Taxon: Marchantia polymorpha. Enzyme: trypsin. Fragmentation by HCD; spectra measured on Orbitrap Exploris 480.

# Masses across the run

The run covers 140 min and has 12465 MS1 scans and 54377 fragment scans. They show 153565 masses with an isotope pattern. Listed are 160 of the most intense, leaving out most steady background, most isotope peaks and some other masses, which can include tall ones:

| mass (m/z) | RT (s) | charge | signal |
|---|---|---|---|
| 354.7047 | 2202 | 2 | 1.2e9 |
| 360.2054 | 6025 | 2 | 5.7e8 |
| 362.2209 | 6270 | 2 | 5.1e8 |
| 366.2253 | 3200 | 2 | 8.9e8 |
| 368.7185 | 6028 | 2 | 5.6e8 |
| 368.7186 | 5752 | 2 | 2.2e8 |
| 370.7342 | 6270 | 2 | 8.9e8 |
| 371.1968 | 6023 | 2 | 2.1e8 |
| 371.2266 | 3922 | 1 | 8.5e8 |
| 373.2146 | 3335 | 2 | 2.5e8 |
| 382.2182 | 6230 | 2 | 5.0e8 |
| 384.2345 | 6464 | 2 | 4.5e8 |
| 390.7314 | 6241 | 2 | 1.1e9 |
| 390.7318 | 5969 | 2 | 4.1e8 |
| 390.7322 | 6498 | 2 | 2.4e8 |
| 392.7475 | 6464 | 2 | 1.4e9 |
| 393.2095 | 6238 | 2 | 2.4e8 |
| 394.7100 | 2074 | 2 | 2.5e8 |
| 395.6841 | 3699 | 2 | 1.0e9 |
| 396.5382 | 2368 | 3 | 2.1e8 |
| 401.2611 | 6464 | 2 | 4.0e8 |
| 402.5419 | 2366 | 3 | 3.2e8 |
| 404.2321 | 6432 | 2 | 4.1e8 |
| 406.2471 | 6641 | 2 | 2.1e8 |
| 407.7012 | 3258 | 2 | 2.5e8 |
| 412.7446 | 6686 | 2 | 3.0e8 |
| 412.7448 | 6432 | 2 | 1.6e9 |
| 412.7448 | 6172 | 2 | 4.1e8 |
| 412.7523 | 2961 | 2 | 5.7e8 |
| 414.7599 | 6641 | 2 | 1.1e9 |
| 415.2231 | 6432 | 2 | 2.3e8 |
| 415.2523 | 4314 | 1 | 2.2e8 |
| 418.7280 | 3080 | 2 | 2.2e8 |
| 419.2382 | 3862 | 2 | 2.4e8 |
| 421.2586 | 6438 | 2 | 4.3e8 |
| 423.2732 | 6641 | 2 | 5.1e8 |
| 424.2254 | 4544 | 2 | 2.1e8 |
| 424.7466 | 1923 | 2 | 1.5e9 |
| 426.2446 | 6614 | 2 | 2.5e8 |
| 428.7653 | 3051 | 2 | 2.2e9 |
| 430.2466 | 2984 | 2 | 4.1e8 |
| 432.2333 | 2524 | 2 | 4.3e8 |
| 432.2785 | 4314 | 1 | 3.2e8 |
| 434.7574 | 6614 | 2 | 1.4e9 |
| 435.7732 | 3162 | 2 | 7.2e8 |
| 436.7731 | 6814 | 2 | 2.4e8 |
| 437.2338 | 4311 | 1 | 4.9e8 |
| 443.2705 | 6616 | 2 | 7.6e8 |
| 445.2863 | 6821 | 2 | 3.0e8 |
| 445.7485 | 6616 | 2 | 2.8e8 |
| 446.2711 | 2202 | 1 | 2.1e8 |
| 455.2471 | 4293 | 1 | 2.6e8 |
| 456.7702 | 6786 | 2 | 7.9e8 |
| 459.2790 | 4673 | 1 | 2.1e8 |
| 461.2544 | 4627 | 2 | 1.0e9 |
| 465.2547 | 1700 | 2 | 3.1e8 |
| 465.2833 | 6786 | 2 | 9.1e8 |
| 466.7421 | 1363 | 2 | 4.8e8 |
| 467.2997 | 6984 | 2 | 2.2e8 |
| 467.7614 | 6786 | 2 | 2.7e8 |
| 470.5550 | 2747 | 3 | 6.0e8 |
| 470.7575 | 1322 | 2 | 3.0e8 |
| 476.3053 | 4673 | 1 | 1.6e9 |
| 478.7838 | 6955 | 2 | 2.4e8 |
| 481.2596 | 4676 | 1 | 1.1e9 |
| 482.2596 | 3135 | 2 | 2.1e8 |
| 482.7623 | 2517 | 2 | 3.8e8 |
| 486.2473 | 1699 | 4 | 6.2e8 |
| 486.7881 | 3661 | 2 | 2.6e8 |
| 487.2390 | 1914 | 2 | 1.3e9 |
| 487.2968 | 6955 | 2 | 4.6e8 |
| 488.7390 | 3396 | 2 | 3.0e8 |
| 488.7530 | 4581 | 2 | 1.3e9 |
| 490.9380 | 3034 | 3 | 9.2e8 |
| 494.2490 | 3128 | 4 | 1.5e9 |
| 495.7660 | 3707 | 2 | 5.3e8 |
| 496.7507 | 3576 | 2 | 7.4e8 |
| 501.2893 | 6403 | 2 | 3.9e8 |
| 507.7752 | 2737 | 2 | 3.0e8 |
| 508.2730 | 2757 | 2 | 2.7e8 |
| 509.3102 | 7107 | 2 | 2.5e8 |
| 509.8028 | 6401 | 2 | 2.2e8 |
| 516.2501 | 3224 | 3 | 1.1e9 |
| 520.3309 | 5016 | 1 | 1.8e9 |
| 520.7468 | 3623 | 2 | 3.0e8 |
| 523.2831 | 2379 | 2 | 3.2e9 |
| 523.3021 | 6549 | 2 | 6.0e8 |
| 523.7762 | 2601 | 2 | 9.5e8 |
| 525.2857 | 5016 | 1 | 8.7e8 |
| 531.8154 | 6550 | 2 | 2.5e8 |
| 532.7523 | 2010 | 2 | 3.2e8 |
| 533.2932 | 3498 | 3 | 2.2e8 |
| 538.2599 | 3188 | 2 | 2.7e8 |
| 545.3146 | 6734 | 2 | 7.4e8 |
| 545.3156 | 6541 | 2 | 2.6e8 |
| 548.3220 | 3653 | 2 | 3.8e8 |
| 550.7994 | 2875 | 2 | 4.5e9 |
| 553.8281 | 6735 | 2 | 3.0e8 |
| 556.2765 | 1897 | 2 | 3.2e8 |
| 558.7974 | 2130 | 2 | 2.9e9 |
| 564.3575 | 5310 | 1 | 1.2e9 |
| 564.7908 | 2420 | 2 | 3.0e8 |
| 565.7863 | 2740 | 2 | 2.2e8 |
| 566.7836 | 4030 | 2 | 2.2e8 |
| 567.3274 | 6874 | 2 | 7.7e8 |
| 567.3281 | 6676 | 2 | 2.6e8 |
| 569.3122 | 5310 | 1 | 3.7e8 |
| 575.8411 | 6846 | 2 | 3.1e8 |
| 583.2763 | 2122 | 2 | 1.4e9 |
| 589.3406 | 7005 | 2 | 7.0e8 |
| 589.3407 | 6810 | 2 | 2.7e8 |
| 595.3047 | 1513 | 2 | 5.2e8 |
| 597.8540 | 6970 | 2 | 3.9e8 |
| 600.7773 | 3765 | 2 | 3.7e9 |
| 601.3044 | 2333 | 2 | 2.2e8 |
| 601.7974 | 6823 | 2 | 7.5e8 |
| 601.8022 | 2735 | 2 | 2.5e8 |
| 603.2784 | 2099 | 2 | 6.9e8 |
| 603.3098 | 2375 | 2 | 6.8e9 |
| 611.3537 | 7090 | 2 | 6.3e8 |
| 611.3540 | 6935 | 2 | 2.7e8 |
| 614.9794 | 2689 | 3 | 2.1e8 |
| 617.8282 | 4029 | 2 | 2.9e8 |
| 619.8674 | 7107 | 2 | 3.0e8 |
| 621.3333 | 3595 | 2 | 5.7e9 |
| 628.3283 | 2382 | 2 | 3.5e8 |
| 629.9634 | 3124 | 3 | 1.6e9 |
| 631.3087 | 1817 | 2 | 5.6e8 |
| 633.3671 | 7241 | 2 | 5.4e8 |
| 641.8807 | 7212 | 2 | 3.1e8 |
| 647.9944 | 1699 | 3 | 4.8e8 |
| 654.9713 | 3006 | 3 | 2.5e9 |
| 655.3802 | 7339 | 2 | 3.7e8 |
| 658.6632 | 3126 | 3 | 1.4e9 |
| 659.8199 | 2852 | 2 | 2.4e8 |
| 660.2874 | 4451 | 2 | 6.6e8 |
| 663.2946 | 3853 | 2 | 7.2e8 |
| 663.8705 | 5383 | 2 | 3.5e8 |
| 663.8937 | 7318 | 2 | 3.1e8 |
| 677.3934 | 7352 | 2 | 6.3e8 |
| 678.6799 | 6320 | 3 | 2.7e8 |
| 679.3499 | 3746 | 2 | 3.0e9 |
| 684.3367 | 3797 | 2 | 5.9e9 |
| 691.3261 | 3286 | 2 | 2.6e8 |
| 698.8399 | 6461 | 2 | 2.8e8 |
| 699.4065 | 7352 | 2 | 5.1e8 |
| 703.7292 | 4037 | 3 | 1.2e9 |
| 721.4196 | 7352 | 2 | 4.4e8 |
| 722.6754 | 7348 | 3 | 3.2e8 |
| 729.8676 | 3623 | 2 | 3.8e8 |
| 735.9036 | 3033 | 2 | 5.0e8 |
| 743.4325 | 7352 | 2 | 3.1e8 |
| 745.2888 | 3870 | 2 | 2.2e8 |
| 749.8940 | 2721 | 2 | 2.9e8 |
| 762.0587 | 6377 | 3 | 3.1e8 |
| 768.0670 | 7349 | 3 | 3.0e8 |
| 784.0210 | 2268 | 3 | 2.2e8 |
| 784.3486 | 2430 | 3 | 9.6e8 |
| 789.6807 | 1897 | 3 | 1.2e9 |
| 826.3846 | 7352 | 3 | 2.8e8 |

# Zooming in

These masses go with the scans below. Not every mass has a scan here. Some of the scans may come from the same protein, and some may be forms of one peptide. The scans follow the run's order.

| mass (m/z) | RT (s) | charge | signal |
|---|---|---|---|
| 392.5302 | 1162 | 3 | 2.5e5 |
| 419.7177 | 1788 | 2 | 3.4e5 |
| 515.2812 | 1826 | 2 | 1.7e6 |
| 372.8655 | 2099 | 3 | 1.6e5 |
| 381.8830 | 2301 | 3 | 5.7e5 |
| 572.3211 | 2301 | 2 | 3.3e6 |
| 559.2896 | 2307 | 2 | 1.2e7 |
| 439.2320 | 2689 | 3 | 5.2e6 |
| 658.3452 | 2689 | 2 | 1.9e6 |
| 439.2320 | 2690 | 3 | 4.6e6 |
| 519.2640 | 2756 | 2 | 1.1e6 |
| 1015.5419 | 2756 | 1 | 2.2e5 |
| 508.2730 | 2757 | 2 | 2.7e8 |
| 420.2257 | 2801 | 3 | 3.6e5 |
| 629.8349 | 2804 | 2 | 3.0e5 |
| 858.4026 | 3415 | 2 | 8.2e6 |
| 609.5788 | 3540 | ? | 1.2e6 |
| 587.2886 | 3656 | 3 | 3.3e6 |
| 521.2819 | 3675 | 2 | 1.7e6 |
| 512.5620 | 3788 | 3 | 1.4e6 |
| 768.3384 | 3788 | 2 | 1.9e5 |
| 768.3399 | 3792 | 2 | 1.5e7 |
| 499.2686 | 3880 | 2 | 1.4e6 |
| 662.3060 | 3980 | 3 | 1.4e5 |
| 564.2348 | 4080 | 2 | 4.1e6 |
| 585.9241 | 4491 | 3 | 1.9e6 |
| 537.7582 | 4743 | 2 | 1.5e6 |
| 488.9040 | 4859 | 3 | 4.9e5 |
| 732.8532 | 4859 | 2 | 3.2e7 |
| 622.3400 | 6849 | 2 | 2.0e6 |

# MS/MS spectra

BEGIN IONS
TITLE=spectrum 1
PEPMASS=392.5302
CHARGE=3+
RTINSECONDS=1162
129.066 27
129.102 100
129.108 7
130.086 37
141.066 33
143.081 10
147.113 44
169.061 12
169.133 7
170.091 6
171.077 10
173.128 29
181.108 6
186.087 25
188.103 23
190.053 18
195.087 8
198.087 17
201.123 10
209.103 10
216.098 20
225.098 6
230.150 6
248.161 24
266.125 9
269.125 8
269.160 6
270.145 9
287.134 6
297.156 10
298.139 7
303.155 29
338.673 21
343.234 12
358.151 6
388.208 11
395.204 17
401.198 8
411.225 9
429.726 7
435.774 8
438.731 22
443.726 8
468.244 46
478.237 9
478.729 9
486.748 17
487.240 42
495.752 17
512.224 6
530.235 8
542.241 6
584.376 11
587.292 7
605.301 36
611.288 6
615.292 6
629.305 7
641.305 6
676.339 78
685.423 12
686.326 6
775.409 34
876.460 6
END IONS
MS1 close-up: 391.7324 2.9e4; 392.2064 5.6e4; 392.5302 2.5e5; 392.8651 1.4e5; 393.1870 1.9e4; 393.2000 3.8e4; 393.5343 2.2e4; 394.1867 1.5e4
Assignment: GGANTVAHGYTK (near certain, 99%)
Protein: Uncharacterized protein (AXG93_3102s1480, A0A176W9S1)
Fragment assignments:
129.102	y1-H2O
676.339	y6
468.244	y4
147.113	y1
487.240	y9-NH3++
130.086	y1-NH3
605.301	y5
775.409	y7
173.128	int TV-CO
303.155	y5++
129.066	int GA
186.087	b3
248.161	y2
188.103	int NT-CO
438.731	y8++
338.673	y6++
216.098	int NT
198.087	int NT-H2O
486.748	y9-H2O++
495.752	y9++
388.208	y7++
201.123	int TV
209.103	int AH
266.125	int AHG
411.225	y3
195.087	int HG
269.125	int ANT-H2O
429.726	y8-H2O++
587.292	y5-H2O
876.460	y8
358.151	int HGY
230.150	y2-H2O
287.134	int ANT
181.108	int AH-CO

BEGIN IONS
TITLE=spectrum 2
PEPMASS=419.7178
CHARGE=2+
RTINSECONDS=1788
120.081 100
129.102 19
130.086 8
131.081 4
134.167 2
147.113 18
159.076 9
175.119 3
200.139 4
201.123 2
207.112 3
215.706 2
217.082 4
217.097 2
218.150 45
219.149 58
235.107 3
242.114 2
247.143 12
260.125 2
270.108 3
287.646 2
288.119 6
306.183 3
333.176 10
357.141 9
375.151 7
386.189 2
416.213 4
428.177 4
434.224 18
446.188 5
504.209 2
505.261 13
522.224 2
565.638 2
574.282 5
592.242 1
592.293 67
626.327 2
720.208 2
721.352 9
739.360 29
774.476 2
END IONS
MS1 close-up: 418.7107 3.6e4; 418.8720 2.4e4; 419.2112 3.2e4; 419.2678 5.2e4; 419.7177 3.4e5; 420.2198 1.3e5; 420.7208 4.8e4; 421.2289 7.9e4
Assignment: VFSATDAK (near certain, 99%)
Protein: Uncharacterized protein (AXG93_3102s1480, A0A176W9S1)
Fragment assignments:
120.081	F immonium
592.293	y6
219.149	a2
218.150	y2
739.360	y7
129.102	y1-H2O
147.113	y1
434.224	y4
505.261	y5
247.143	b2
333.176	y3
721.352	y7-H2O
159.076	int SA
130.086	y1-NH3
375.151	int SATD
288.119	int ATD
574.282	y6-H2O
200.139	y2-H2O
416.213	y4-H2O
217.082	int TD
131.081	int SA-CO
207.112	int FS-CO
235.107	int FS
306.183	a3
270.108	int ATD-H2O
242.114	int SAT-H2O
201.123	y2-NH3
287.646	y6-H2O++
217.097	int FS-H2O
260.125	int SAT

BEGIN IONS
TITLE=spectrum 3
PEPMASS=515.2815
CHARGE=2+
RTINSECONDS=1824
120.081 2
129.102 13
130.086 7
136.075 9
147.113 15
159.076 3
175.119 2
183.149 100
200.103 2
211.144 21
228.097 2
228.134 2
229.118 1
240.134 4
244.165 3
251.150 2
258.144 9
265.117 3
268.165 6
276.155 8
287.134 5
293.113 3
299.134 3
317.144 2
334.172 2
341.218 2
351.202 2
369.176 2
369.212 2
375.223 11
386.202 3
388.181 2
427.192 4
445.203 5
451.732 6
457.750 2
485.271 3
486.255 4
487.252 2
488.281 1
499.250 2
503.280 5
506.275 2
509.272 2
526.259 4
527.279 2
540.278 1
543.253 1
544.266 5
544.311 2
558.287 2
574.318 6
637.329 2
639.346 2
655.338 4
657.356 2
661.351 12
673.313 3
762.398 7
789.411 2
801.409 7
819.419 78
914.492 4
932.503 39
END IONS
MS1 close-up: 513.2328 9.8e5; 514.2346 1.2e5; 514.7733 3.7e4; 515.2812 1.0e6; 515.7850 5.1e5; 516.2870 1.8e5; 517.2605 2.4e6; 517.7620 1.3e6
Assignment: PLGTSAQVEK (near certain, 99%)
Protein: Uncharacterized protein (AXG93_3102s1480, A0A176W9S1)
Fragment assignments:
183.149	a2
819.419	y8
932.503	y9
211.144	b2
147.113	y1
129.102	y1-H2O
661.351	y6
375.223	y3
258.144	y2-H2O
276.155	y2
762.398	y7
130.086	y1-NH3
801.409	y8-H2O
574.318	y5
268.165	b3
503.280	y4
287.134	int SAQ
914.492	y9-H2O
486.255	y4-NH3
655.338	b7
386.202	int SAQV
159.076	int GT
485.271	y4-H2O
506.275	p-H2O++
351.202	b4-H2O
200.103	int AQ
317.144	int GTSA
509.272	b6-H2O
527.279	b6
637.329	b7-H2O
388.181	int TSAQ
228.134	int QV
369.212	b4
341.218	a4
457.750	y9-H2O++
229.118	int VE

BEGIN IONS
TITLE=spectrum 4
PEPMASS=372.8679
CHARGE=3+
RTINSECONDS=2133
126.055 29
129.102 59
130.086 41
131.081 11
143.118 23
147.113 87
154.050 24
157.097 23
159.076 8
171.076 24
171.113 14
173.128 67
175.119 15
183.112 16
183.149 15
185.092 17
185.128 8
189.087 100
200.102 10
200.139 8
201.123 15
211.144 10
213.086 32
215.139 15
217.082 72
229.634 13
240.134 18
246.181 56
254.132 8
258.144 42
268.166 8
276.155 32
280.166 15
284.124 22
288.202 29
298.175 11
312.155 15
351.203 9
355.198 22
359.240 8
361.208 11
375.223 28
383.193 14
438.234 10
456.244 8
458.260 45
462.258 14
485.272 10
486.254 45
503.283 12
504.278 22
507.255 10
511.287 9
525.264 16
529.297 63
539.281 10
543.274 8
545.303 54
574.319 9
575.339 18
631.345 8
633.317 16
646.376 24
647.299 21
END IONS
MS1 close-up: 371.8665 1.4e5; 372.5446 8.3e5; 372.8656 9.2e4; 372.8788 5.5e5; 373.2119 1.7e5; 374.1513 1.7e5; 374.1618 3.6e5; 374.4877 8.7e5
Against scan 3, this peptide measures about 87.03 Da heavier. The peaks in common include scan 3's y1, y2, y3, y4 and y5. Shifted by that mass: scan 3's b2 to 298.175 (b3 here), b3 to 355.198 (b4 here), b4 to 456.244 (b5 here).
Assignment: SPLGTSAQVEK (near certain, 99%)
Protein: Uncharacterized protein (AXG93_3102s1480, A0A176W9S1)
Fragment assignments:
147.113	y1
129.102	y1-H2O
486.254	y4-NH3
258.144	y2-H2O
130.086	y1-NH3
276.155	y2
375.223	y3
157.097	a2
355.198	b4
185.092	b2
525.264	b6-H2O
280.166	b3-H2O
503.283	y4
298.175	b3
485.272	y4-H2O
438.234	b5-H2O
574.319	y5
268.166	int PLG
456.244	b5
543.274	b6

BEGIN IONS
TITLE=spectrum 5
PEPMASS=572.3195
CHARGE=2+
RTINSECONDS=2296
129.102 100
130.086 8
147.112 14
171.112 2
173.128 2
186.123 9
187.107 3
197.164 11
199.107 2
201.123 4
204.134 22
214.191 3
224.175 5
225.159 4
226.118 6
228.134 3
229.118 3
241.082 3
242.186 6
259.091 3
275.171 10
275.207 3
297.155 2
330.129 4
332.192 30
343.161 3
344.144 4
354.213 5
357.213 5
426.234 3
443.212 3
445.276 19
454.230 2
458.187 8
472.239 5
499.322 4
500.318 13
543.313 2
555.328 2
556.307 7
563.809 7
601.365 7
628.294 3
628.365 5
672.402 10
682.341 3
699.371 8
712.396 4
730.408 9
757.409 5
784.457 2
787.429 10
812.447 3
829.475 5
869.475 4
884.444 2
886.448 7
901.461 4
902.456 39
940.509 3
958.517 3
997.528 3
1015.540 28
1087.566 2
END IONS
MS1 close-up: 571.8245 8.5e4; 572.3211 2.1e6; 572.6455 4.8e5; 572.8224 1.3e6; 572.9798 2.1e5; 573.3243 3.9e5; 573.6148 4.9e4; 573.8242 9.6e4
Assignment: KLDDVQIGAGK (near certain, 99%)
Protein: Uncharacterized protein (AXG93_3102s1480, A0A176W9S1)
Fragment assignments:
129.102	y1-H2O
902.456	y9
332.192	y4
1015.540	y10
204.134	y2
445.276	y5
147.112	y1
787.429	y8
672.402	y7
275.171	y3
186.123	y2-H2O
458.187	int DDVQ
699.371	b6
130.086	y1-NH3
563.809	p-NH3++
556.307	y6-NH3
242.186	b2
357.213	b3
472.239	b4
224.175	b2-H2O
330.129	int DDV
869.475	b8
344.144	int LDD
201.123	int LD-CO
225.159	b2-NH3
343.161	int DVQ
682.341	b6-NH3
940.509	b9
443.212	int LDDV
426.234	b8-H2O++
228.134	int VQ
214.191	a2
812.447	b7
229.118	int LD
997.528	b10
187.107	y2-NH3
884.444	y9-H2O
171.112	int IG
784.457	a7
454.230	b4-H2O

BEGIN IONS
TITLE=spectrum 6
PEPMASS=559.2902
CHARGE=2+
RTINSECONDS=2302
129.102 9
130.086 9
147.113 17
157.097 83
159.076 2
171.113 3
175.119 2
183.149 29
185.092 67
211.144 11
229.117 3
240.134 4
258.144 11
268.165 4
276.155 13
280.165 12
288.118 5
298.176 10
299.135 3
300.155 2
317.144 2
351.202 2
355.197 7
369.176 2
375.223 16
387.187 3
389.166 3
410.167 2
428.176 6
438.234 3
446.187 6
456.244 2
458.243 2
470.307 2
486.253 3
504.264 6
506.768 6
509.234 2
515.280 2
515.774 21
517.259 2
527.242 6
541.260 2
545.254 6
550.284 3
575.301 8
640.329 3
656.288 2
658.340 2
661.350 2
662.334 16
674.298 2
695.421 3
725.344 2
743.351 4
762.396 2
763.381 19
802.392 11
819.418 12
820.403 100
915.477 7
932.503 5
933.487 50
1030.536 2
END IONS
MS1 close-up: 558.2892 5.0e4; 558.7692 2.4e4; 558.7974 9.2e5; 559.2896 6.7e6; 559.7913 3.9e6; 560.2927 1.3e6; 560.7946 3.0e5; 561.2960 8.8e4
Compared with scan 4, the neutral mass is about 0.98 Da heavier. Shared peaks include scan 4's b2, b3, b4, b5, y1, y2 and y3. Moved by the same mass: that scan's y4 to 504.264, y5 to 575.301.
Assignment: SPLGTSAQ[Deamidated]VEK (near certain, 99%)
Protein: Uncharacterized protein (AXG93_3102s1480, A0A176W9S1)
Fragment assignments:
820.403	y8
157.097	a2
185.092	b2
933.487	y9
183.149	int PL-CO
515.774	y10++
763.381	y7
147.113	y1
662.334	y6
375.223	y3
276.155	y2
280.165	b3-H2O
802.392	y8-H2O
258.144	y2-H2O
211.144	int PL
298.176	b3
130.086	y1-NH3
129.102	y1-H2O
575.301	y5
915.477	y9-H2O
355.197	b4
504.264	y4
506.768	y10-H2O++
288.118	int SAQ[Deamidated]
268.165	int PLG
743.351	b8
229.117	int Q[Deamidated]V
550.284	p-H2O++
171.113	int LG
486.253	y4-H2O
438.234	b5-H2O
389.166	int TSAQ[Deamidated]
387.187	int SAQ[Deamidated]V
317.144	int GTSA
725.344	b8-H2O
1030.536	y10
458.243	y9-H2O++
300.155	int AQ[Deamidated]V
159.076	int GT
456.244	b5

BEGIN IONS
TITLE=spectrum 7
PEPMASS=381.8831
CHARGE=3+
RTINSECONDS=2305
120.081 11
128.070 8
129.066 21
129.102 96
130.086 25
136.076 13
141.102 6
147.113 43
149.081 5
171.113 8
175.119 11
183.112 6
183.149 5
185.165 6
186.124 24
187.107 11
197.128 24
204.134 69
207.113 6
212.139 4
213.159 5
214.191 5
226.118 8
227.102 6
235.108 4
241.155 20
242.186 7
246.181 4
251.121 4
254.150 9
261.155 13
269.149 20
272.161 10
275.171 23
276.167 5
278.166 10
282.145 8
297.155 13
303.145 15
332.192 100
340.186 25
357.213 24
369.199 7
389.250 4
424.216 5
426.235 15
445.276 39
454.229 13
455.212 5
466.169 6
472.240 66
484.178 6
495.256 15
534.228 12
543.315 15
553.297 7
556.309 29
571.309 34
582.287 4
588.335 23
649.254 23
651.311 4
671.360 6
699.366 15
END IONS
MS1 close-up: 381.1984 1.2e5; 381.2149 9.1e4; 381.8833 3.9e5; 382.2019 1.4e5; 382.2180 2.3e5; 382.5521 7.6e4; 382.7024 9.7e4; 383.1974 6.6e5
Same neutral mass as scan 5, at another charge and at about the same time. Recurring here: that scan's b3, b4, b6, y1, y2, y3, y4 and y5.
Assignment: KLDDVQIGAGK (near certain, 99%)
Protein: Uncharacterized protein (AXG93_3102s1480, A0A176W9S1)
Fragment assignments:
332.192	y4
129.102	y1-H2O
204.134	y2
472.240	b4
147.113	y1
445.276	y5
571.309	b5
556.309	y6-NH3
130.086	y1-NH3
340.186	b3-NH3
357.213	b3
186.124	y2-H2O
275.171	y3
129.066	int GA
699.366	b6
426.235	b8-H2O++
543.315	a5
454.229	b4-H2O
187.107	y2-NH3
171.113	int IG
553.297	b5-H2O
242.186	b2
455.212	b4-NH3
214.191	a2

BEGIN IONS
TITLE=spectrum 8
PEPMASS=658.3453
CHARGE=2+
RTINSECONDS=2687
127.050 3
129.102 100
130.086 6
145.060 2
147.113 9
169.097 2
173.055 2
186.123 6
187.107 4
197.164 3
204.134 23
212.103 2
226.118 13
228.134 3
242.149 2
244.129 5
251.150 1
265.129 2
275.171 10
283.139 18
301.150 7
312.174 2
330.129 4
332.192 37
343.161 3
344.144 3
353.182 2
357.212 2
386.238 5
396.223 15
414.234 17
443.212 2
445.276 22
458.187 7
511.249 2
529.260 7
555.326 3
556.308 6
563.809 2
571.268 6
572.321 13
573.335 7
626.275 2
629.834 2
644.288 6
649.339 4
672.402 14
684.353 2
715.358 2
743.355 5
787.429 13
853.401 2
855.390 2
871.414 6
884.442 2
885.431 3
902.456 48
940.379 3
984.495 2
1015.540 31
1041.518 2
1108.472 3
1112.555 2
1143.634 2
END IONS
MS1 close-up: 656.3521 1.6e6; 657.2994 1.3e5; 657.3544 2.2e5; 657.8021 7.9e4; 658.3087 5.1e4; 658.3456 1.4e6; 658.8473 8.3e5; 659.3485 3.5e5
Compared with scan 7, this peptide measures about 172.05 Da heavier. Shared peaks include that scan's y1, y2, y3, y4 and y5. Moved by the same mass: that scan's b2 to 414.234 (b4 here), b3 to 529.260 (b5 here), b4 to 644.288 (b6 here), b5 to 743.355 (b7 here), b6 to 871.414 (b8 here).
Assignment: GDKLDDVQIGAGK (near certain, 99%)
Protein: Uncharacterized protein (AXG93_3102s1480, A0A176W9S1)
Fragment assignments:
129.102	y1-H2O
902.456	y9
332.192	y4
1015.540	y10
204.134	y2
445.276	y5
283.139	b3-H2O
414.234	b4
396.223	b4-H2O
672.402	y7
787.429	y8
572.321	y11++
275.171	y3
147.113	y1
458.187	int DDVQ
573.335	y6
529.260	b5
301.150	b3
556.308	y6-NH3
186.123	y2-H2O
871.414	b8
130.086	y1-NH3
644.288	b6
244.129	int DK
743.355	b7
386.238	a4
330.129	int DDV
649.339	p-H2O++
187.107	y2-NH3
228.134	int VQ
344.144	int LDD
343.161	int DVQ
885.431	y9-NH3
173.055	b2
443.212	int LDDV
629.834	y12++
357.212	int DKL
563.809	y11-NH3++
145.060	a2
853.401	b8-H2O
626.275	b6-H2O
884.442	y9-H2O
511.249	b5-H2O
984.495	b9
1112.555	b11
242.149	int QI
1041.518	b10
1143.634	y11
715.358	a7

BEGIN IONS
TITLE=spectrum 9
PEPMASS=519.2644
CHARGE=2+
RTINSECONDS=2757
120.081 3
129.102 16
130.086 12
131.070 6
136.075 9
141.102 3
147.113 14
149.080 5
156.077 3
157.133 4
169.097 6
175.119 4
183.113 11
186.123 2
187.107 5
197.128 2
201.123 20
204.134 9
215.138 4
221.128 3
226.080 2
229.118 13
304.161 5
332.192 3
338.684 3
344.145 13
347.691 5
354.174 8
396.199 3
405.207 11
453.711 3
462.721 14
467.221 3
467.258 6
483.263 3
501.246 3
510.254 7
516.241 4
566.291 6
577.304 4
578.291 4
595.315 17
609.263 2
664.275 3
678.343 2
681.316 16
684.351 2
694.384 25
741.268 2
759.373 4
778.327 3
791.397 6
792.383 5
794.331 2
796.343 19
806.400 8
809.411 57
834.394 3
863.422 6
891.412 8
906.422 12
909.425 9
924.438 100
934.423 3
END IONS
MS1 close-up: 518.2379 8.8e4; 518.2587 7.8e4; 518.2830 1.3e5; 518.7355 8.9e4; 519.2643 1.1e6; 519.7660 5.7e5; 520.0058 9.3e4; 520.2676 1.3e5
Assignment: no reliable match

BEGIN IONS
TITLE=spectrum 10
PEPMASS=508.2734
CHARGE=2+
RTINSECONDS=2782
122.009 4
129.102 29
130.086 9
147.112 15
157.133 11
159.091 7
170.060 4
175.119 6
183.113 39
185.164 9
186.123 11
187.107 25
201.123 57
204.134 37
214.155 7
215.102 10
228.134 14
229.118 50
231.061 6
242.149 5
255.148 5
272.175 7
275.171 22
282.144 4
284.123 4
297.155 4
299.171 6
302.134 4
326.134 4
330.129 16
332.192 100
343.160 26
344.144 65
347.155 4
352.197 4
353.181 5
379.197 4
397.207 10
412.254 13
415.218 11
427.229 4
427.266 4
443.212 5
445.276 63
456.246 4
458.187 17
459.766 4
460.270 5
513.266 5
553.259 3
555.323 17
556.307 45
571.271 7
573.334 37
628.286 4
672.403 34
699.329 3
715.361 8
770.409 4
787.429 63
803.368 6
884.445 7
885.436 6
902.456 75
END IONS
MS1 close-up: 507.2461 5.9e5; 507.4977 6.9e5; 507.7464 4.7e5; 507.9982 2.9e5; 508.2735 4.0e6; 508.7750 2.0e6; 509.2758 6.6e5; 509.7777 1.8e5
Compared with scan 5, this peptide measures about 128.09 Da lighter. Shared peaks include scan 5's y1, y2, y3, y4, y5, y7, y8 and y9. Moved by the same mass: scan 5's b3 to 229.118 (b2 here), b4 to 344.144 (b3 here), b6 to 571.271 (b5 here).
Assignment: LDDVQIGAGK (near certain, 99%)
Protein: Uncharacterized protein (AXG93_3102s1480, A0A176W9S1)
Fragment assignments:
332.192	y4
902.456	y9
344.144	b3
445.276	y5
787.429	y8
201.123	a2
229.118	b2
556.307	y6-NH3
573.334	y6
204.134	y2
672.403	y7
129.102	y1-H2O
343.160	int DVQ
187.107	y2-NH3
275.171	y3
458.187	int DDVQ
330.129	int DDV
147.112	y1
228.134	int VQ
415.218	a4
186.123	y2-H2O
215.102	int DV
130.086	y1-NH3
571.271	b5
884.445	y9-H2O
214.155	int QI-CO
299.171	int QIG
885.436	y9-NH3
231.061	int DD
443.212	b4
242.149	int QI
456.246	int DVQI
770.409	y8-NH3
326.134	b3-H2O
553.259	b5-H2O

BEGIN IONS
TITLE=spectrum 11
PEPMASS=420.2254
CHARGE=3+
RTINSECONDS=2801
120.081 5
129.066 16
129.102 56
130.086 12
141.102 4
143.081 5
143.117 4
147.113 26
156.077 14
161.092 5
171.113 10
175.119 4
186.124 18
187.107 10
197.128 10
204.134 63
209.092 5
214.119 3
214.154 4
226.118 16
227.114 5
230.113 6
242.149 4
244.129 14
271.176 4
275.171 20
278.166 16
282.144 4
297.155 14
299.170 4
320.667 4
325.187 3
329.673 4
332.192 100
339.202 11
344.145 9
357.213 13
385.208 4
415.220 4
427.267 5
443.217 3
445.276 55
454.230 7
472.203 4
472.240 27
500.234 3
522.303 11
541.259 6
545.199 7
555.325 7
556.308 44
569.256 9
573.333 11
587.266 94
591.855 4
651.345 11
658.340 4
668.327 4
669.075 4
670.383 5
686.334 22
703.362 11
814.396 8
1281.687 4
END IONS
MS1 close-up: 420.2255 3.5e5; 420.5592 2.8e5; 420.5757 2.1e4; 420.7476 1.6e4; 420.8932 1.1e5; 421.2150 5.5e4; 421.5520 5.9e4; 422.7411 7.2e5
Relative to scan 8, this peptide measures about 57.02 Da lighter. Recurring here: that scan's y1, y2, y3, y4, y5 and y6. Moved by the same mass: that scan's b3 to 244.129 (b2 here), b4 to 357.213 (b3 here), b5 to 472.240 (b4 here), b6 to 587.266 (b5 here), b7 to 686.334 (b6 here).
Assignment: DKLDDVQIGAGK (near certain, 99%)
Protein: Uncharacterized protein (AXG93_3102s1480, A0A176W9S1)
Fragment assignments:
332.192	y4
587.266	b5
204.134	y2
129.102	y1-H2O
445.276	y5
556.308	y6-NH3
472.240	b4
147.113	y1
686.334	b6
275.171	y3
186.124	y2-H2O
129.066	int GA
226.118	b2-H2O
244.129	b2
357.213	b3
130.086	y1-NH3
573.333	y6
339.202	b3-H2O
171.113	int IG
187.107	y2-NH3
344.145	int LDD
569.256	b5-H2O
814.396	b7
454.230	b4-H2O
299.170	int QIG
668.327	b6-H2O
242.149	int QI
143.117	int IG-CO
658.340	a6
214.154	int QI-CO
443.217	y9-NH3++

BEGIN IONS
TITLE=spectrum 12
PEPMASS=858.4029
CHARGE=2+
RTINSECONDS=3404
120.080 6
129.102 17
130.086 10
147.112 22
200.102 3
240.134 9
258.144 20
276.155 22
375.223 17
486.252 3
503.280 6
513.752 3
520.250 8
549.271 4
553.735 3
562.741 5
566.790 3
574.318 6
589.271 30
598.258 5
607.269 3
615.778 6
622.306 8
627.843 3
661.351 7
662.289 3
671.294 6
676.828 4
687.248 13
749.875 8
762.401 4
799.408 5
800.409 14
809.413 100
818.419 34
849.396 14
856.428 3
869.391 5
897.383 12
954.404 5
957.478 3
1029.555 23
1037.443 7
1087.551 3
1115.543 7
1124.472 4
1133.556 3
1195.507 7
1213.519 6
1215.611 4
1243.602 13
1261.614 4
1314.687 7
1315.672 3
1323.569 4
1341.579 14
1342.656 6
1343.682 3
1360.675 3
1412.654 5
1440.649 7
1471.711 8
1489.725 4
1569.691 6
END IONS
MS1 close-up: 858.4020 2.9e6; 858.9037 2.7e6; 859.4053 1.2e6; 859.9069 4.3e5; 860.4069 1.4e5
Relative to scan 4, the neutral mass is about 599.21 Da heavier. The peaks in common include scan 4's y1, y2, y3, y4 and y5. Moved by the same mass: scan 4's b3 to 897.383 (b7 here), b4 to 954.404 (b8 here).
Assignment: FSERS[Phospho]PLGTSAQVEK (near certain, 99%)
Protein: Uncharacterized protein (AXG93_3102s1480, A0A176W9S1)
Fragment assignments:
809.413	p-H3PO4++
589.271	b5-H3PO4
1029.555	y10
147.112	y1
276.155	y2
258.144	y2-H2O
375.223	y3
129.102	y1-H2O
849.396	p-H2O++
1341.579	b12
1243.602	b12-H3PO4
687.248	b5
897.383	b7
130.086	y1-NH3
520.250	b4
622.306	b12-H3PO4++
1471.711	b14-H3PO4
1440.649	b13
1037.443	b9-H2O
1195.507	b11-H2O
661.351	y6
1115.543	b11-H3PO4
671.294	b12++
1213.519	b11
120.080	F immonium
1569.691	b14
574.318	y5
503.280	y4
562.741	b10-H2O++
954.404	b8
598.258	b11-H2O++
1412.654	a13
869.391	a7
799.408	b7-H3PO4
1124.472	b10-H2O
1323.569	b12-H2O
676.828	y12++
762.401	y7
486.252	y4-NH3
957.478	b9-H3PO4
200.102	int AQ
856.428	b8-H3PO4
607.269	b11++
662.289	b12-H2O++
627.843	y12-H3PO4++

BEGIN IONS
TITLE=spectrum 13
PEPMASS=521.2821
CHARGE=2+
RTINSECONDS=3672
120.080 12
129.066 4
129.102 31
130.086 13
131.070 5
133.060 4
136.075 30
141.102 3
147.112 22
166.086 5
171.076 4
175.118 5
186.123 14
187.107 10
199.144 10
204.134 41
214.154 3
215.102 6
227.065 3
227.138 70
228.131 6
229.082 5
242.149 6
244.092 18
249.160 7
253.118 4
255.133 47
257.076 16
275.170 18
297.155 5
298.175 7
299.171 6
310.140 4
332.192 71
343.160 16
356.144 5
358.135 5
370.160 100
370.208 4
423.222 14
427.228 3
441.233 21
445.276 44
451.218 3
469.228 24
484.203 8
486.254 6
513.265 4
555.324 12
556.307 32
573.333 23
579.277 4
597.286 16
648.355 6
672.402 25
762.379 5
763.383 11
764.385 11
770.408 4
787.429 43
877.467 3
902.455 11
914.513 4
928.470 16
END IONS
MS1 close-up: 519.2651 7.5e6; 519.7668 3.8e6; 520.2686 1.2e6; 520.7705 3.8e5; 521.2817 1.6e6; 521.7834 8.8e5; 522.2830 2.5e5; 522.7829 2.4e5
Against scan 10, the neutral mass is about 26.02 Da heavier. Shared peaks include scan 10's y2, y3, y4, y5, y6, y7, y8 and y9. Shifted by that mass: that scan's b2 to 255.133, b3 to 370.160, b4 to 469.228, b5 to 597.286.
Assignment: [Delta:H(2)C(2)]-LDDVQIGAGK (very likely, 85%); none of these (long shot, 15%)
Protein: Uncharacterized protein (AXG93_3102s1480, A0A176W9S1)
Fragment assignments:
370.160	b3
332.192	y4
227.138	a2
255.133	b2
445.276	y5
787.429	y8
204.134	y2
556.307	y6-NH3
129.102	y1-H2O
672.402	y7
469.228	b4
573.333	y6
147.112	y1
441.233	a4
275.170	y3
597.286	b5
343.160	int DVQ
186.123	y2-H2O
130.086	y1-NH3
902.455	y9
187.107	y2-NH3
299.171	int QIG
215.102	int DV
242.149	int QI
770.408	y8-NH3
579.277	b5-H2O
129.066	int GA
370.208	int QIGA
451.218	b4-H2O
214.154	int QI-CO

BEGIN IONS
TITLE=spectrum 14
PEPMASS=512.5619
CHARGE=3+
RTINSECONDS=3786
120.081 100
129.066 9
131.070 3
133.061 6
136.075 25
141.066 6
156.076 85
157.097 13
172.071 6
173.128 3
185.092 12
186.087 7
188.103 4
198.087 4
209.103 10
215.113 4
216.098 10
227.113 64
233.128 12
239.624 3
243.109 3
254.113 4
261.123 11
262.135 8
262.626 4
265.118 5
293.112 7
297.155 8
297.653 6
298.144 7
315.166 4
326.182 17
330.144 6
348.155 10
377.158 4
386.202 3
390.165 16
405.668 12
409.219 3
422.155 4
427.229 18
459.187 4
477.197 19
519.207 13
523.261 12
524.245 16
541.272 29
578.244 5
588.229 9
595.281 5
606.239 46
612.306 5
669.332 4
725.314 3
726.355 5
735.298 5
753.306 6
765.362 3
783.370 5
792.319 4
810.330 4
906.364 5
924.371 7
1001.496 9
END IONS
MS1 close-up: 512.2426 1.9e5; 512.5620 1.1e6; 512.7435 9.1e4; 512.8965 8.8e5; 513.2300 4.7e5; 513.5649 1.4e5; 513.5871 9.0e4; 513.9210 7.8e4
Assignment: SPYEEFGGGANTVAH (near certain, 99%)
Protein: Uncharacterized protein (AXG93_3102s1480, A0A176W9S1)
Fragment assignments:
120.081	F immonium
156.076	y1
227.113	y2
606.239	b5
541.272	y5
136.075	Y immonium
477.197	b4
427.229	y4
326.182	y3
524.245	y5-NH3
390.165	int PYE
519.207	int PYEE
157.097	a2
233.128	int PY-CO
523.261	y5-H2O
185.092	b2
261.123	int PY
348.155	b3
209.103	y2-H2O
216.098	int NT
588.229	b5-H2O
129.066	int GA
262.135	y5-H2O++
297.155	int NTV-H2O
293.112	int YE
186.087	int AN
298.144	y6-NH3++
924.371	b9
172.071	int GGG
753.306	b6
330.144	b3-H2O
297.653	y6-H2O++
783.370	y9
265.118	int YE-CO
735.298	b6-H2O
906.364	b9-H2O
578.244	a5
612.306	y6
726.355	y8
595.281	y6-NH3
315.166	int NTV
669.332	y7
198.087	int NT-H2O
262.626	y5-NH3++
422.155	int YEE
459.187	b4-H2O
810.330	b7
188.103	int NT-CO
792.319	b7-H2O
725.314	a6
386.202	int ANTV
243.109	int GAN
409.219	y4-H2O
765.362	y9-H2O

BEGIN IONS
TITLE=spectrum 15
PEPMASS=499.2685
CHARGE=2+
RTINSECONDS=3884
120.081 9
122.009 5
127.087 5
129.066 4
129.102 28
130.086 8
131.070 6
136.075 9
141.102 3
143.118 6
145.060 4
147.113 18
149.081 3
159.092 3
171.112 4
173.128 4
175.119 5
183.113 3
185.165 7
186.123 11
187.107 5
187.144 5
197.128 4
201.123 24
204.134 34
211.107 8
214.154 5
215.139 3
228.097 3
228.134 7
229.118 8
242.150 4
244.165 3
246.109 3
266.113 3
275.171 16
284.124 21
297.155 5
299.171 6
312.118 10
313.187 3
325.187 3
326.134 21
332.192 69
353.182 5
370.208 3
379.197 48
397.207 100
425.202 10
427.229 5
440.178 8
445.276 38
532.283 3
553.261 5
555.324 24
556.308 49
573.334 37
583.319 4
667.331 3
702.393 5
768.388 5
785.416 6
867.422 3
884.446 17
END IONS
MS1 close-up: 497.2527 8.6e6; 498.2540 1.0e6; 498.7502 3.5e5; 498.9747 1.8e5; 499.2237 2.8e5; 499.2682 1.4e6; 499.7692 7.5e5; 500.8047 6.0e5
Compared with scan 10, the neutral mass is about 18.01 Da lighter. Shared peaks include that scan's b2, y1, y2, y3, y4, y5 and y6. Shifted by that mass: scan 10's b3 to 326.134, b4 to 425.202, b5 to 553.261, y9 to 884.446.
Assignment: LDD[Dehydrated]VQIGAGK (toss-up, 55%); LD[Dehydrated]DVQIGAGK (long shot, 35%)
The peaks do not settle the modification site.
Protein: Uncharacterized protein (AXG93_3102s1480, A0A176W9S1)
Fragment assignments (first sequence):
397.207	a4
332.192	y4
556.308	y6-NH3
445.276	y5
573.334	y6
204.134	y2
129.102	y1-H2O
201.123	a2
326.134	b3
147.113	y1
884.446	y9
275.171	y3
186.123	y2-H2O
312.118	int DD[Dehydrated]V
425.202	b4
440.178	int DD[Dehydrated]VQ
229.118	b2
211.107	b2-H2O
130.086	y1-NH3
228.134	int VQ
143.118	int IG-CO
299.171	int QIG
187.107	y2-NH3
214.154	int QI-CO
553.261	b5
171.112	int IG
242.150	int QI
129.066	int GA
370.208	int QIGA
867.422	y9-NH3

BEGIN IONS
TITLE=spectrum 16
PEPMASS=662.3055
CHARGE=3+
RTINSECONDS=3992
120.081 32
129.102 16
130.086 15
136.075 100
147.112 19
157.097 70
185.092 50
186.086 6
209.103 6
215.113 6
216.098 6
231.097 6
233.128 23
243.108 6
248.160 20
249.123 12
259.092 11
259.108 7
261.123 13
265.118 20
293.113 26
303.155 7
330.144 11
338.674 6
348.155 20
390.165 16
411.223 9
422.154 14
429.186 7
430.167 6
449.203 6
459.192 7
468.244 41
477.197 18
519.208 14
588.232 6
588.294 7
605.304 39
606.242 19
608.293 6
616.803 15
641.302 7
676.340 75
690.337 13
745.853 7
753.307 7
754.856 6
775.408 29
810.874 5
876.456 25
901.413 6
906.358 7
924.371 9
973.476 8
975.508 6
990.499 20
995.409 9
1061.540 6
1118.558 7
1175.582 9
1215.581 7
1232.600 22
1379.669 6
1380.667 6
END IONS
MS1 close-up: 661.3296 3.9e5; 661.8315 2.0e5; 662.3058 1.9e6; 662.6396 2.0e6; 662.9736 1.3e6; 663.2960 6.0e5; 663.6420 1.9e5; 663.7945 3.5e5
Against scan 14, the neutral mass is about 449.23 Da heavier. Recurring here: scan 14's b2, b3, b4, b5, b6 and b9. Moved by the same mass: scan 14's y1 to 605.304 (y5 here), y2 to 676.340 (y6 here), y3 to 775.408 (y7 here), y4 to 876.456 (y8 here), y5 to 990.499 (y9 here).
Assignment: SPYEEFGGGANTVAHGYTK (near certain, 99%)
Protein: Uncharacterized protein (AXG93_3102s1480, A0A176W9S1)
Fragment assignments:
136.075	Y immonium
676.340	y6
157.097	a2
185.092	b2
468.244	y4
605.304	y5
120.081	F immonium
775.408	y7
293.113	int YE
876.456	y8
233.128	int PY-CO
1232.600	y13
990.499	y9
248.160	y2
348.155	b3
265.118	int YT
606.242	b5
147.112	y1
477.197	b4
129.102	y1-H2O
390.165	int PYE
616.803	y13++
130.086	y1-NH3
519.208	int PYEE
422.154	int YEE
690.337	y14++
261.123	int PY
330.144	b3-H2O
259.092	int EE
924.371	b9
411.223	y3
995.409	b10
1175.582	y12
973.476	y9-NH3
588.294	y12++
1118.558	y11
429.186	int AHGY
745.853	y15-H2O++
906.358	b9-H2O
303.155	y5++
1215.581	y13-NH3
753.307	b6
1380.667	y14 isotope
243.108	int GAN
608.293	y13-NH3++
216.098	int NT
231.097	int EE-CO
1379.669	y14
338.674	y6++
209.103	int AH
449.203	a4
588.232	b5-H2O
754.856	y15++
1061.540	y10
186.086	int AN
810.874	y16-NH3++

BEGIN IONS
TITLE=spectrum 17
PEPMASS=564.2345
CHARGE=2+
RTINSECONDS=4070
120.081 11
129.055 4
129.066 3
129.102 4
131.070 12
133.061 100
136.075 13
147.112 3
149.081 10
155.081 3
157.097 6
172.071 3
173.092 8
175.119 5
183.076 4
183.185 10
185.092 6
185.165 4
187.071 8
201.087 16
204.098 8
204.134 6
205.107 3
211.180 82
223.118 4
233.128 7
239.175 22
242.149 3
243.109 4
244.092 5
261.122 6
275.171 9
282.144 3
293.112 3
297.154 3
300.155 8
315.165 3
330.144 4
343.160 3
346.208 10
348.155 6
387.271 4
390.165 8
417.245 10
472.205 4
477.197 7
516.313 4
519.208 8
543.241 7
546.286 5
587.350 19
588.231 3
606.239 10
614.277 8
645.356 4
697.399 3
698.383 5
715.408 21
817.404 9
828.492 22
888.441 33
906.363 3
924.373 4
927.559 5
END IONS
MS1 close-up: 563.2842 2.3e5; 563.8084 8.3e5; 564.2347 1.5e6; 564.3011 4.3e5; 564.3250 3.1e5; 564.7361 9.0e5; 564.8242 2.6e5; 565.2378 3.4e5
Compared with scan 14, the neutral mass is about 408.21 Da lighter. Recurring here: scan 14's b2, b3, b4, b5 and b9. Moved by the same mass: that scan's y5 to 133.061 (y1 here), y6 to 204.098 (y2 here), y7 to 261.122 (y3 here).
Assignment: SPYEEFGGGAN (near certain, 99%)
Protein: Uncharacterized protein (AXG93_3102s1480, A0A176W9S1)
Fragment assignments:
133.061	y1
136.075	Y immonium
120.081	F immonium
606.239	b5
390.165	int PYE
187.071	y2-NH3
204.098	y2
519.208	int PYEE
477.197	b4
157.097	a2
261.122	y3
185.092	b2
348.155	b3
244.092	y3-NH3
243.109	y3-H2O
924.373	b9
330.144	b3-H2O
906.363	b9-H2O
588.231	b5-H2O
172.071	int GGG

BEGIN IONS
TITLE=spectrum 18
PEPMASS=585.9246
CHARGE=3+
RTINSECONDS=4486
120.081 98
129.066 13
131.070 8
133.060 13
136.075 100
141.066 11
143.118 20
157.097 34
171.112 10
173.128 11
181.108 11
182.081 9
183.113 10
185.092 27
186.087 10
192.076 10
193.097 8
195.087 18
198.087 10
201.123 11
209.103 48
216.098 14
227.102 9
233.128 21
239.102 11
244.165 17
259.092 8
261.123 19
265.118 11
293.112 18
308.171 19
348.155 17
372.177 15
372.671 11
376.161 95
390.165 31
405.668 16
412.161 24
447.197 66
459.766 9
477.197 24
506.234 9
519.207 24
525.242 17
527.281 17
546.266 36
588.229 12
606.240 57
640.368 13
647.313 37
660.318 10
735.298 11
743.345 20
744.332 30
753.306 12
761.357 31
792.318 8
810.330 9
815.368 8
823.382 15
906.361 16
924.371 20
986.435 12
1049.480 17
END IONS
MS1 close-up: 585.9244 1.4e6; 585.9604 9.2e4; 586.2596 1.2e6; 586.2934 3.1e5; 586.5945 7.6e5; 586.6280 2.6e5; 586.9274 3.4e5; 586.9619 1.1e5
Relative to scan 14, the neutral mass is about 220.09 Da heavier. Recurring here: that scan's b2, b3, b4, b5, b6, b7 and b9. Shifted by that mass: that scan's y1 to 376.161 (y3 here), y2 to 447.197 (y4 here), y3 to 546.266 (y5 here), y4 to 647.313 (y6 here), y5 to 761.357 (y7 here).
Assignment: SPYEEFGGGANTVAHGY (near certain, 99%)
Protein: Uncharacterized protein (AXG93_3102s1480, A0A176W9S1)
Fragment assignments:
136.075	Y immonium
120.081	F immonium
376.161	y3
447.197	y4
606.240	b5
209.103	int AH
647.313	y6
546.266	y5
157.097	a2
761.357	y7
390.165	int PYE
744.332	y7-NH3
185.092	b2
477.197	b4
519.207	int PYEE
233.128	int PY-CO
924.371	b9
143.118	int VA-CO
743.345	y7-H2O
308.171	int VAH
261.123	int PY
293.112	int YE
195.087	int HG
348.155	b3
906.361	b9-H2O
372.177	y7-H2O++
216.098	int NT
129.066	int GA
986.435	y11-NH3
753.306	b6
588.229	b5-H2O
265.118	int YE-CO
173.128	int TV-CO
735.298	b6-H2O
201.123	int TV
372.671	y7-NH3++
181.108	int AH-CO
239.102	y2
186.087	int AN
171.112	int VA
198.087	int NT-H2O
183.113	int TV-H2O
182.081	y1
810.330	b7
259.092	int EE
792.318	b7-H2O
815.368	y8-NH3

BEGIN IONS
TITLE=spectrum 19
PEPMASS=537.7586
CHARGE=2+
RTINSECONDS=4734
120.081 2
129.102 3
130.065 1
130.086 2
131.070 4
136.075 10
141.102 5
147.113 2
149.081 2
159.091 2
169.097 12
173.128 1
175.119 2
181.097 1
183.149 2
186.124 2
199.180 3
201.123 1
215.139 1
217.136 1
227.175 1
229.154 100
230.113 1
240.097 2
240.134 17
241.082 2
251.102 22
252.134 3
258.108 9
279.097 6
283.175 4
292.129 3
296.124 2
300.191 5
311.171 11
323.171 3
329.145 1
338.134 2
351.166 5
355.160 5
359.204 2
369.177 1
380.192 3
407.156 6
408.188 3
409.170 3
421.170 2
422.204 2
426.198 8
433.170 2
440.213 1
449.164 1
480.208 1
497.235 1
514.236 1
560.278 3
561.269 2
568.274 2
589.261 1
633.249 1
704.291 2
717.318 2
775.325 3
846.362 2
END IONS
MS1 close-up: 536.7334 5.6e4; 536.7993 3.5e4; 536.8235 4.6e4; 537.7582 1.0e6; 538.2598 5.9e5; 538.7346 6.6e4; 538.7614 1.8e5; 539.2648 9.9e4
Assignment: DYQEPAAAPL (near certain, 98%)
Protein: Uncharacterized protein (AXG93_3102s1480, A0A176W9S1)
Fragment assignments:
229.154	y2
251.102	a2
240.134	int PAA
169.097	int PA
311.171	int PAAA
136.075	Y immonium
258.108	int QE
426.198	int QEPA
407.156	b3
279.097	b2
141.102	int PA-CO
300.191	y3
355.160	int QEP
292.129	int YQ
775.325	b7
846.362	b8
421.170	int YQE
704.291	b6
240.097	int QE-H2O
230.113	int QE-CO
369.177	int EPAA
633.249	b5

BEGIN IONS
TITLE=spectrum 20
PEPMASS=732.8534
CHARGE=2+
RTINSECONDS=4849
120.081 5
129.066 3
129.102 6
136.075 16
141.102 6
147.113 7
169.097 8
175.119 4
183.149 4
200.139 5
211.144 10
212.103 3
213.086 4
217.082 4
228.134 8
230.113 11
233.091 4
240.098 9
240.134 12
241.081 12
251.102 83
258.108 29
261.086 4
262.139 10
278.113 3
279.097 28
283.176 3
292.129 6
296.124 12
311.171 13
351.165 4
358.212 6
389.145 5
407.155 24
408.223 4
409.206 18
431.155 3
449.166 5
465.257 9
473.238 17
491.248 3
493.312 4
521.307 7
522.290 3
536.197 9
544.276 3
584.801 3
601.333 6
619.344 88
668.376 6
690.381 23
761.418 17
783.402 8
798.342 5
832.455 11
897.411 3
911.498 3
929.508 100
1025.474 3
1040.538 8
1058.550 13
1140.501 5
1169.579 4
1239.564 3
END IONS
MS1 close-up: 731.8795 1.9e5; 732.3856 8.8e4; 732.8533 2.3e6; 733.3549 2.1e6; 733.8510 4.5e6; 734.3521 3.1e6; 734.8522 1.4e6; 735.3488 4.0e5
Compared with scan 19, the neutral mass is about 390.19 Da heavier. Recurring here: scan 19's b2 and b3. Moved by the same mass: that scan's y2 to 619.344 (y5 here), y3 to 690.381 (y6 here).
Assignment: DYQEPAAAPLFDK (near certain, 99%)
Protein: Uncharacterized protein (AXG93_3102s1480, A0A176W9S1)
Fragment assignments:
929.508	y9
619.344	y5
251.102	a2
258.108	int QE
279.097	b2
407.155	b3
690.381	y6
409.206	y3
761.418	y7
473.238	int PLFD
136.075	Y immonium
1058.550	y10
311.171	int PAAA
240.134	int PAA
832.455	y8
230.113	int QE-CO
262.139	y2
211.144	int PL
240.098	int QE-H2O
536.197	b4
465.257	y9++
169.097	int PA
1040.538	y10-H2O
147.113	y1
521.307	int PAAAPL
358.212	int PLF
141.102	int PA-CO
292.129	int YQ
129.102	y1-H2O
601.333	y5-H2O
120.081	F immonium
389.145	b3-H2O
1169.579	y11-NH3
261.086	b2-H2O
183.149	int PL-CO
408.223	int PAAAP
584.801	y11-H2O++
522.290	y4
911.498	y9-H2O
Likely interfering peptide: INVDQVEMYAER (2+), giving y1 175.119, b2 228.134, y6 798.342, y7 897.411, y8 1025.474, y9 1140.501, y10 1239.564

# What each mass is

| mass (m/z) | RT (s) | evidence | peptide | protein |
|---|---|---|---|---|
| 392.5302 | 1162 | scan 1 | GGANTVAHGYTK | Uncharacterized protein (A0A176W9S1) |
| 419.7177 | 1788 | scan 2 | VFSATDAK | Uncharacterized protein (A0A176W9S1) |
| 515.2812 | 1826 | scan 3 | PLGTSAQVEK | Uncharacterized protein (A0A176W9S1) |
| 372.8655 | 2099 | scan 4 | SPLGTSAQVEK | Uncharacterized protein (A0A176W9S1) |
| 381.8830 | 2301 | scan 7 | KLDDVQIGAGK | Uncharacterized protein (A0A176W9S1) |
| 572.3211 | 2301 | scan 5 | KLDDVQIGAGK | Uncharacterized protein (A0A176W9S1) |
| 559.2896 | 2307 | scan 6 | SPLGTSAQ[Deamidated]VEK | Uncharacterized protein (A0A176W9S1) |
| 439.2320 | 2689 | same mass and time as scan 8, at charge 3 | GDKLDDVQIGAGK | Uncharacterized protein (A0A176W9S1) |
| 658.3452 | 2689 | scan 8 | GDKLDDVQIGAGK | Uncharacterized protein (A0A176W9S1) |
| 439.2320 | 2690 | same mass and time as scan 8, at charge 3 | GDKLDDVQIGAGK | Uncharacterized protein (A0A176W9S1) |
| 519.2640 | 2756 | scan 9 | unknown | - |
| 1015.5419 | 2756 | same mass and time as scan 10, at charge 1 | LDDVQIGAGK | Uncharacterized protein (A0A176W9S1) |
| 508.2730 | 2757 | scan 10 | LDDVQIGAGK | Uncharacterized protein (A0A176W9S1) |
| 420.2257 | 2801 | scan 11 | DKLDDVQIGAGK | Uncharacterized protein (A0A176W9S1) |
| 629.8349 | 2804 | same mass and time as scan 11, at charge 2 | DKLDDVQIGAGK | Uncharacterized protein (A0A176W9S1) |
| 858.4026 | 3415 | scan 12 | FSERS[Phospho]PLGTSAQVEK | Uncharacterized protein (A0A176W9S1) |
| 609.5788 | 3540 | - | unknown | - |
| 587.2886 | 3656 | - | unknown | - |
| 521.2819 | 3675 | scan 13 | [Delta:H(2)C(2)]-LDDVQIGAGK | Uncharacterized protein (A0A176W9S1) |
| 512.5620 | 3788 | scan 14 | SPYEEFGGGANTVAH | Uncharacterized protein (A0A176W9S1) |
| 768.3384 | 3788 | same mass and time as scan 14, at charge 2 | SPYEEFGGGANTVAH | Uncharacterized protein (A0A176W9S1) |
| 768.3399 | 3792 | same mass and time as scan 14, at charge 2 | SPYEEFGGGANTVAH | Uncharacterized protein (A0A176W9S1) |
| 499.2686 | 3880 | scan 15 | LDD[Dehydrated]VQIGAGK (site uncertain) | Uncharacterized protein (A0A176W9S1) |
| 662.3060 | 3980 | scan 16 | SPYEEFGGGANTVAHGYTK | Uncharacterized protein (A0A176W9S1) |
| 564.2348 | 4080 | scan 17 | SPYEEFGGGAN | Uncharacterized protein (A0A176W9S1) |
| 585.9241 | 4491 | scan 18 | SPYEEFGGGANTVAHGY | Uncharacterized protein (A0A176W9S1) |
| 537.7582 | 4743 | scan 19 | DYQEPAAAPL | Uncharacterized protein (A0A176W9S1) |
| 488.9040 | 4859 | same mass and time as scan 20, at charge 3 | DYQEPAAAPLFDK | Uncharacterized protein (A0A176W9S1) |
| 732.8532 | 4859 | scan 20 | DYQEPAAAPLFDK | Uncharacterized protein (A0A176W9S1) |
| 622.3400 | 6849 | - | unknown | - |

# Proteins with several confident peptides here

- Scans 1, 2, 3, 4, 5, 6, 7, 8, 10, 11, 12, 13, 14, 15, 16, 17, 18, 19 and 20: 15 peptides of Uncharacterized protein (AXG93_3102s1480, A0A176W9S1). These scans cover residues 2-42, 155-173 and 191-198 of its 285 residues.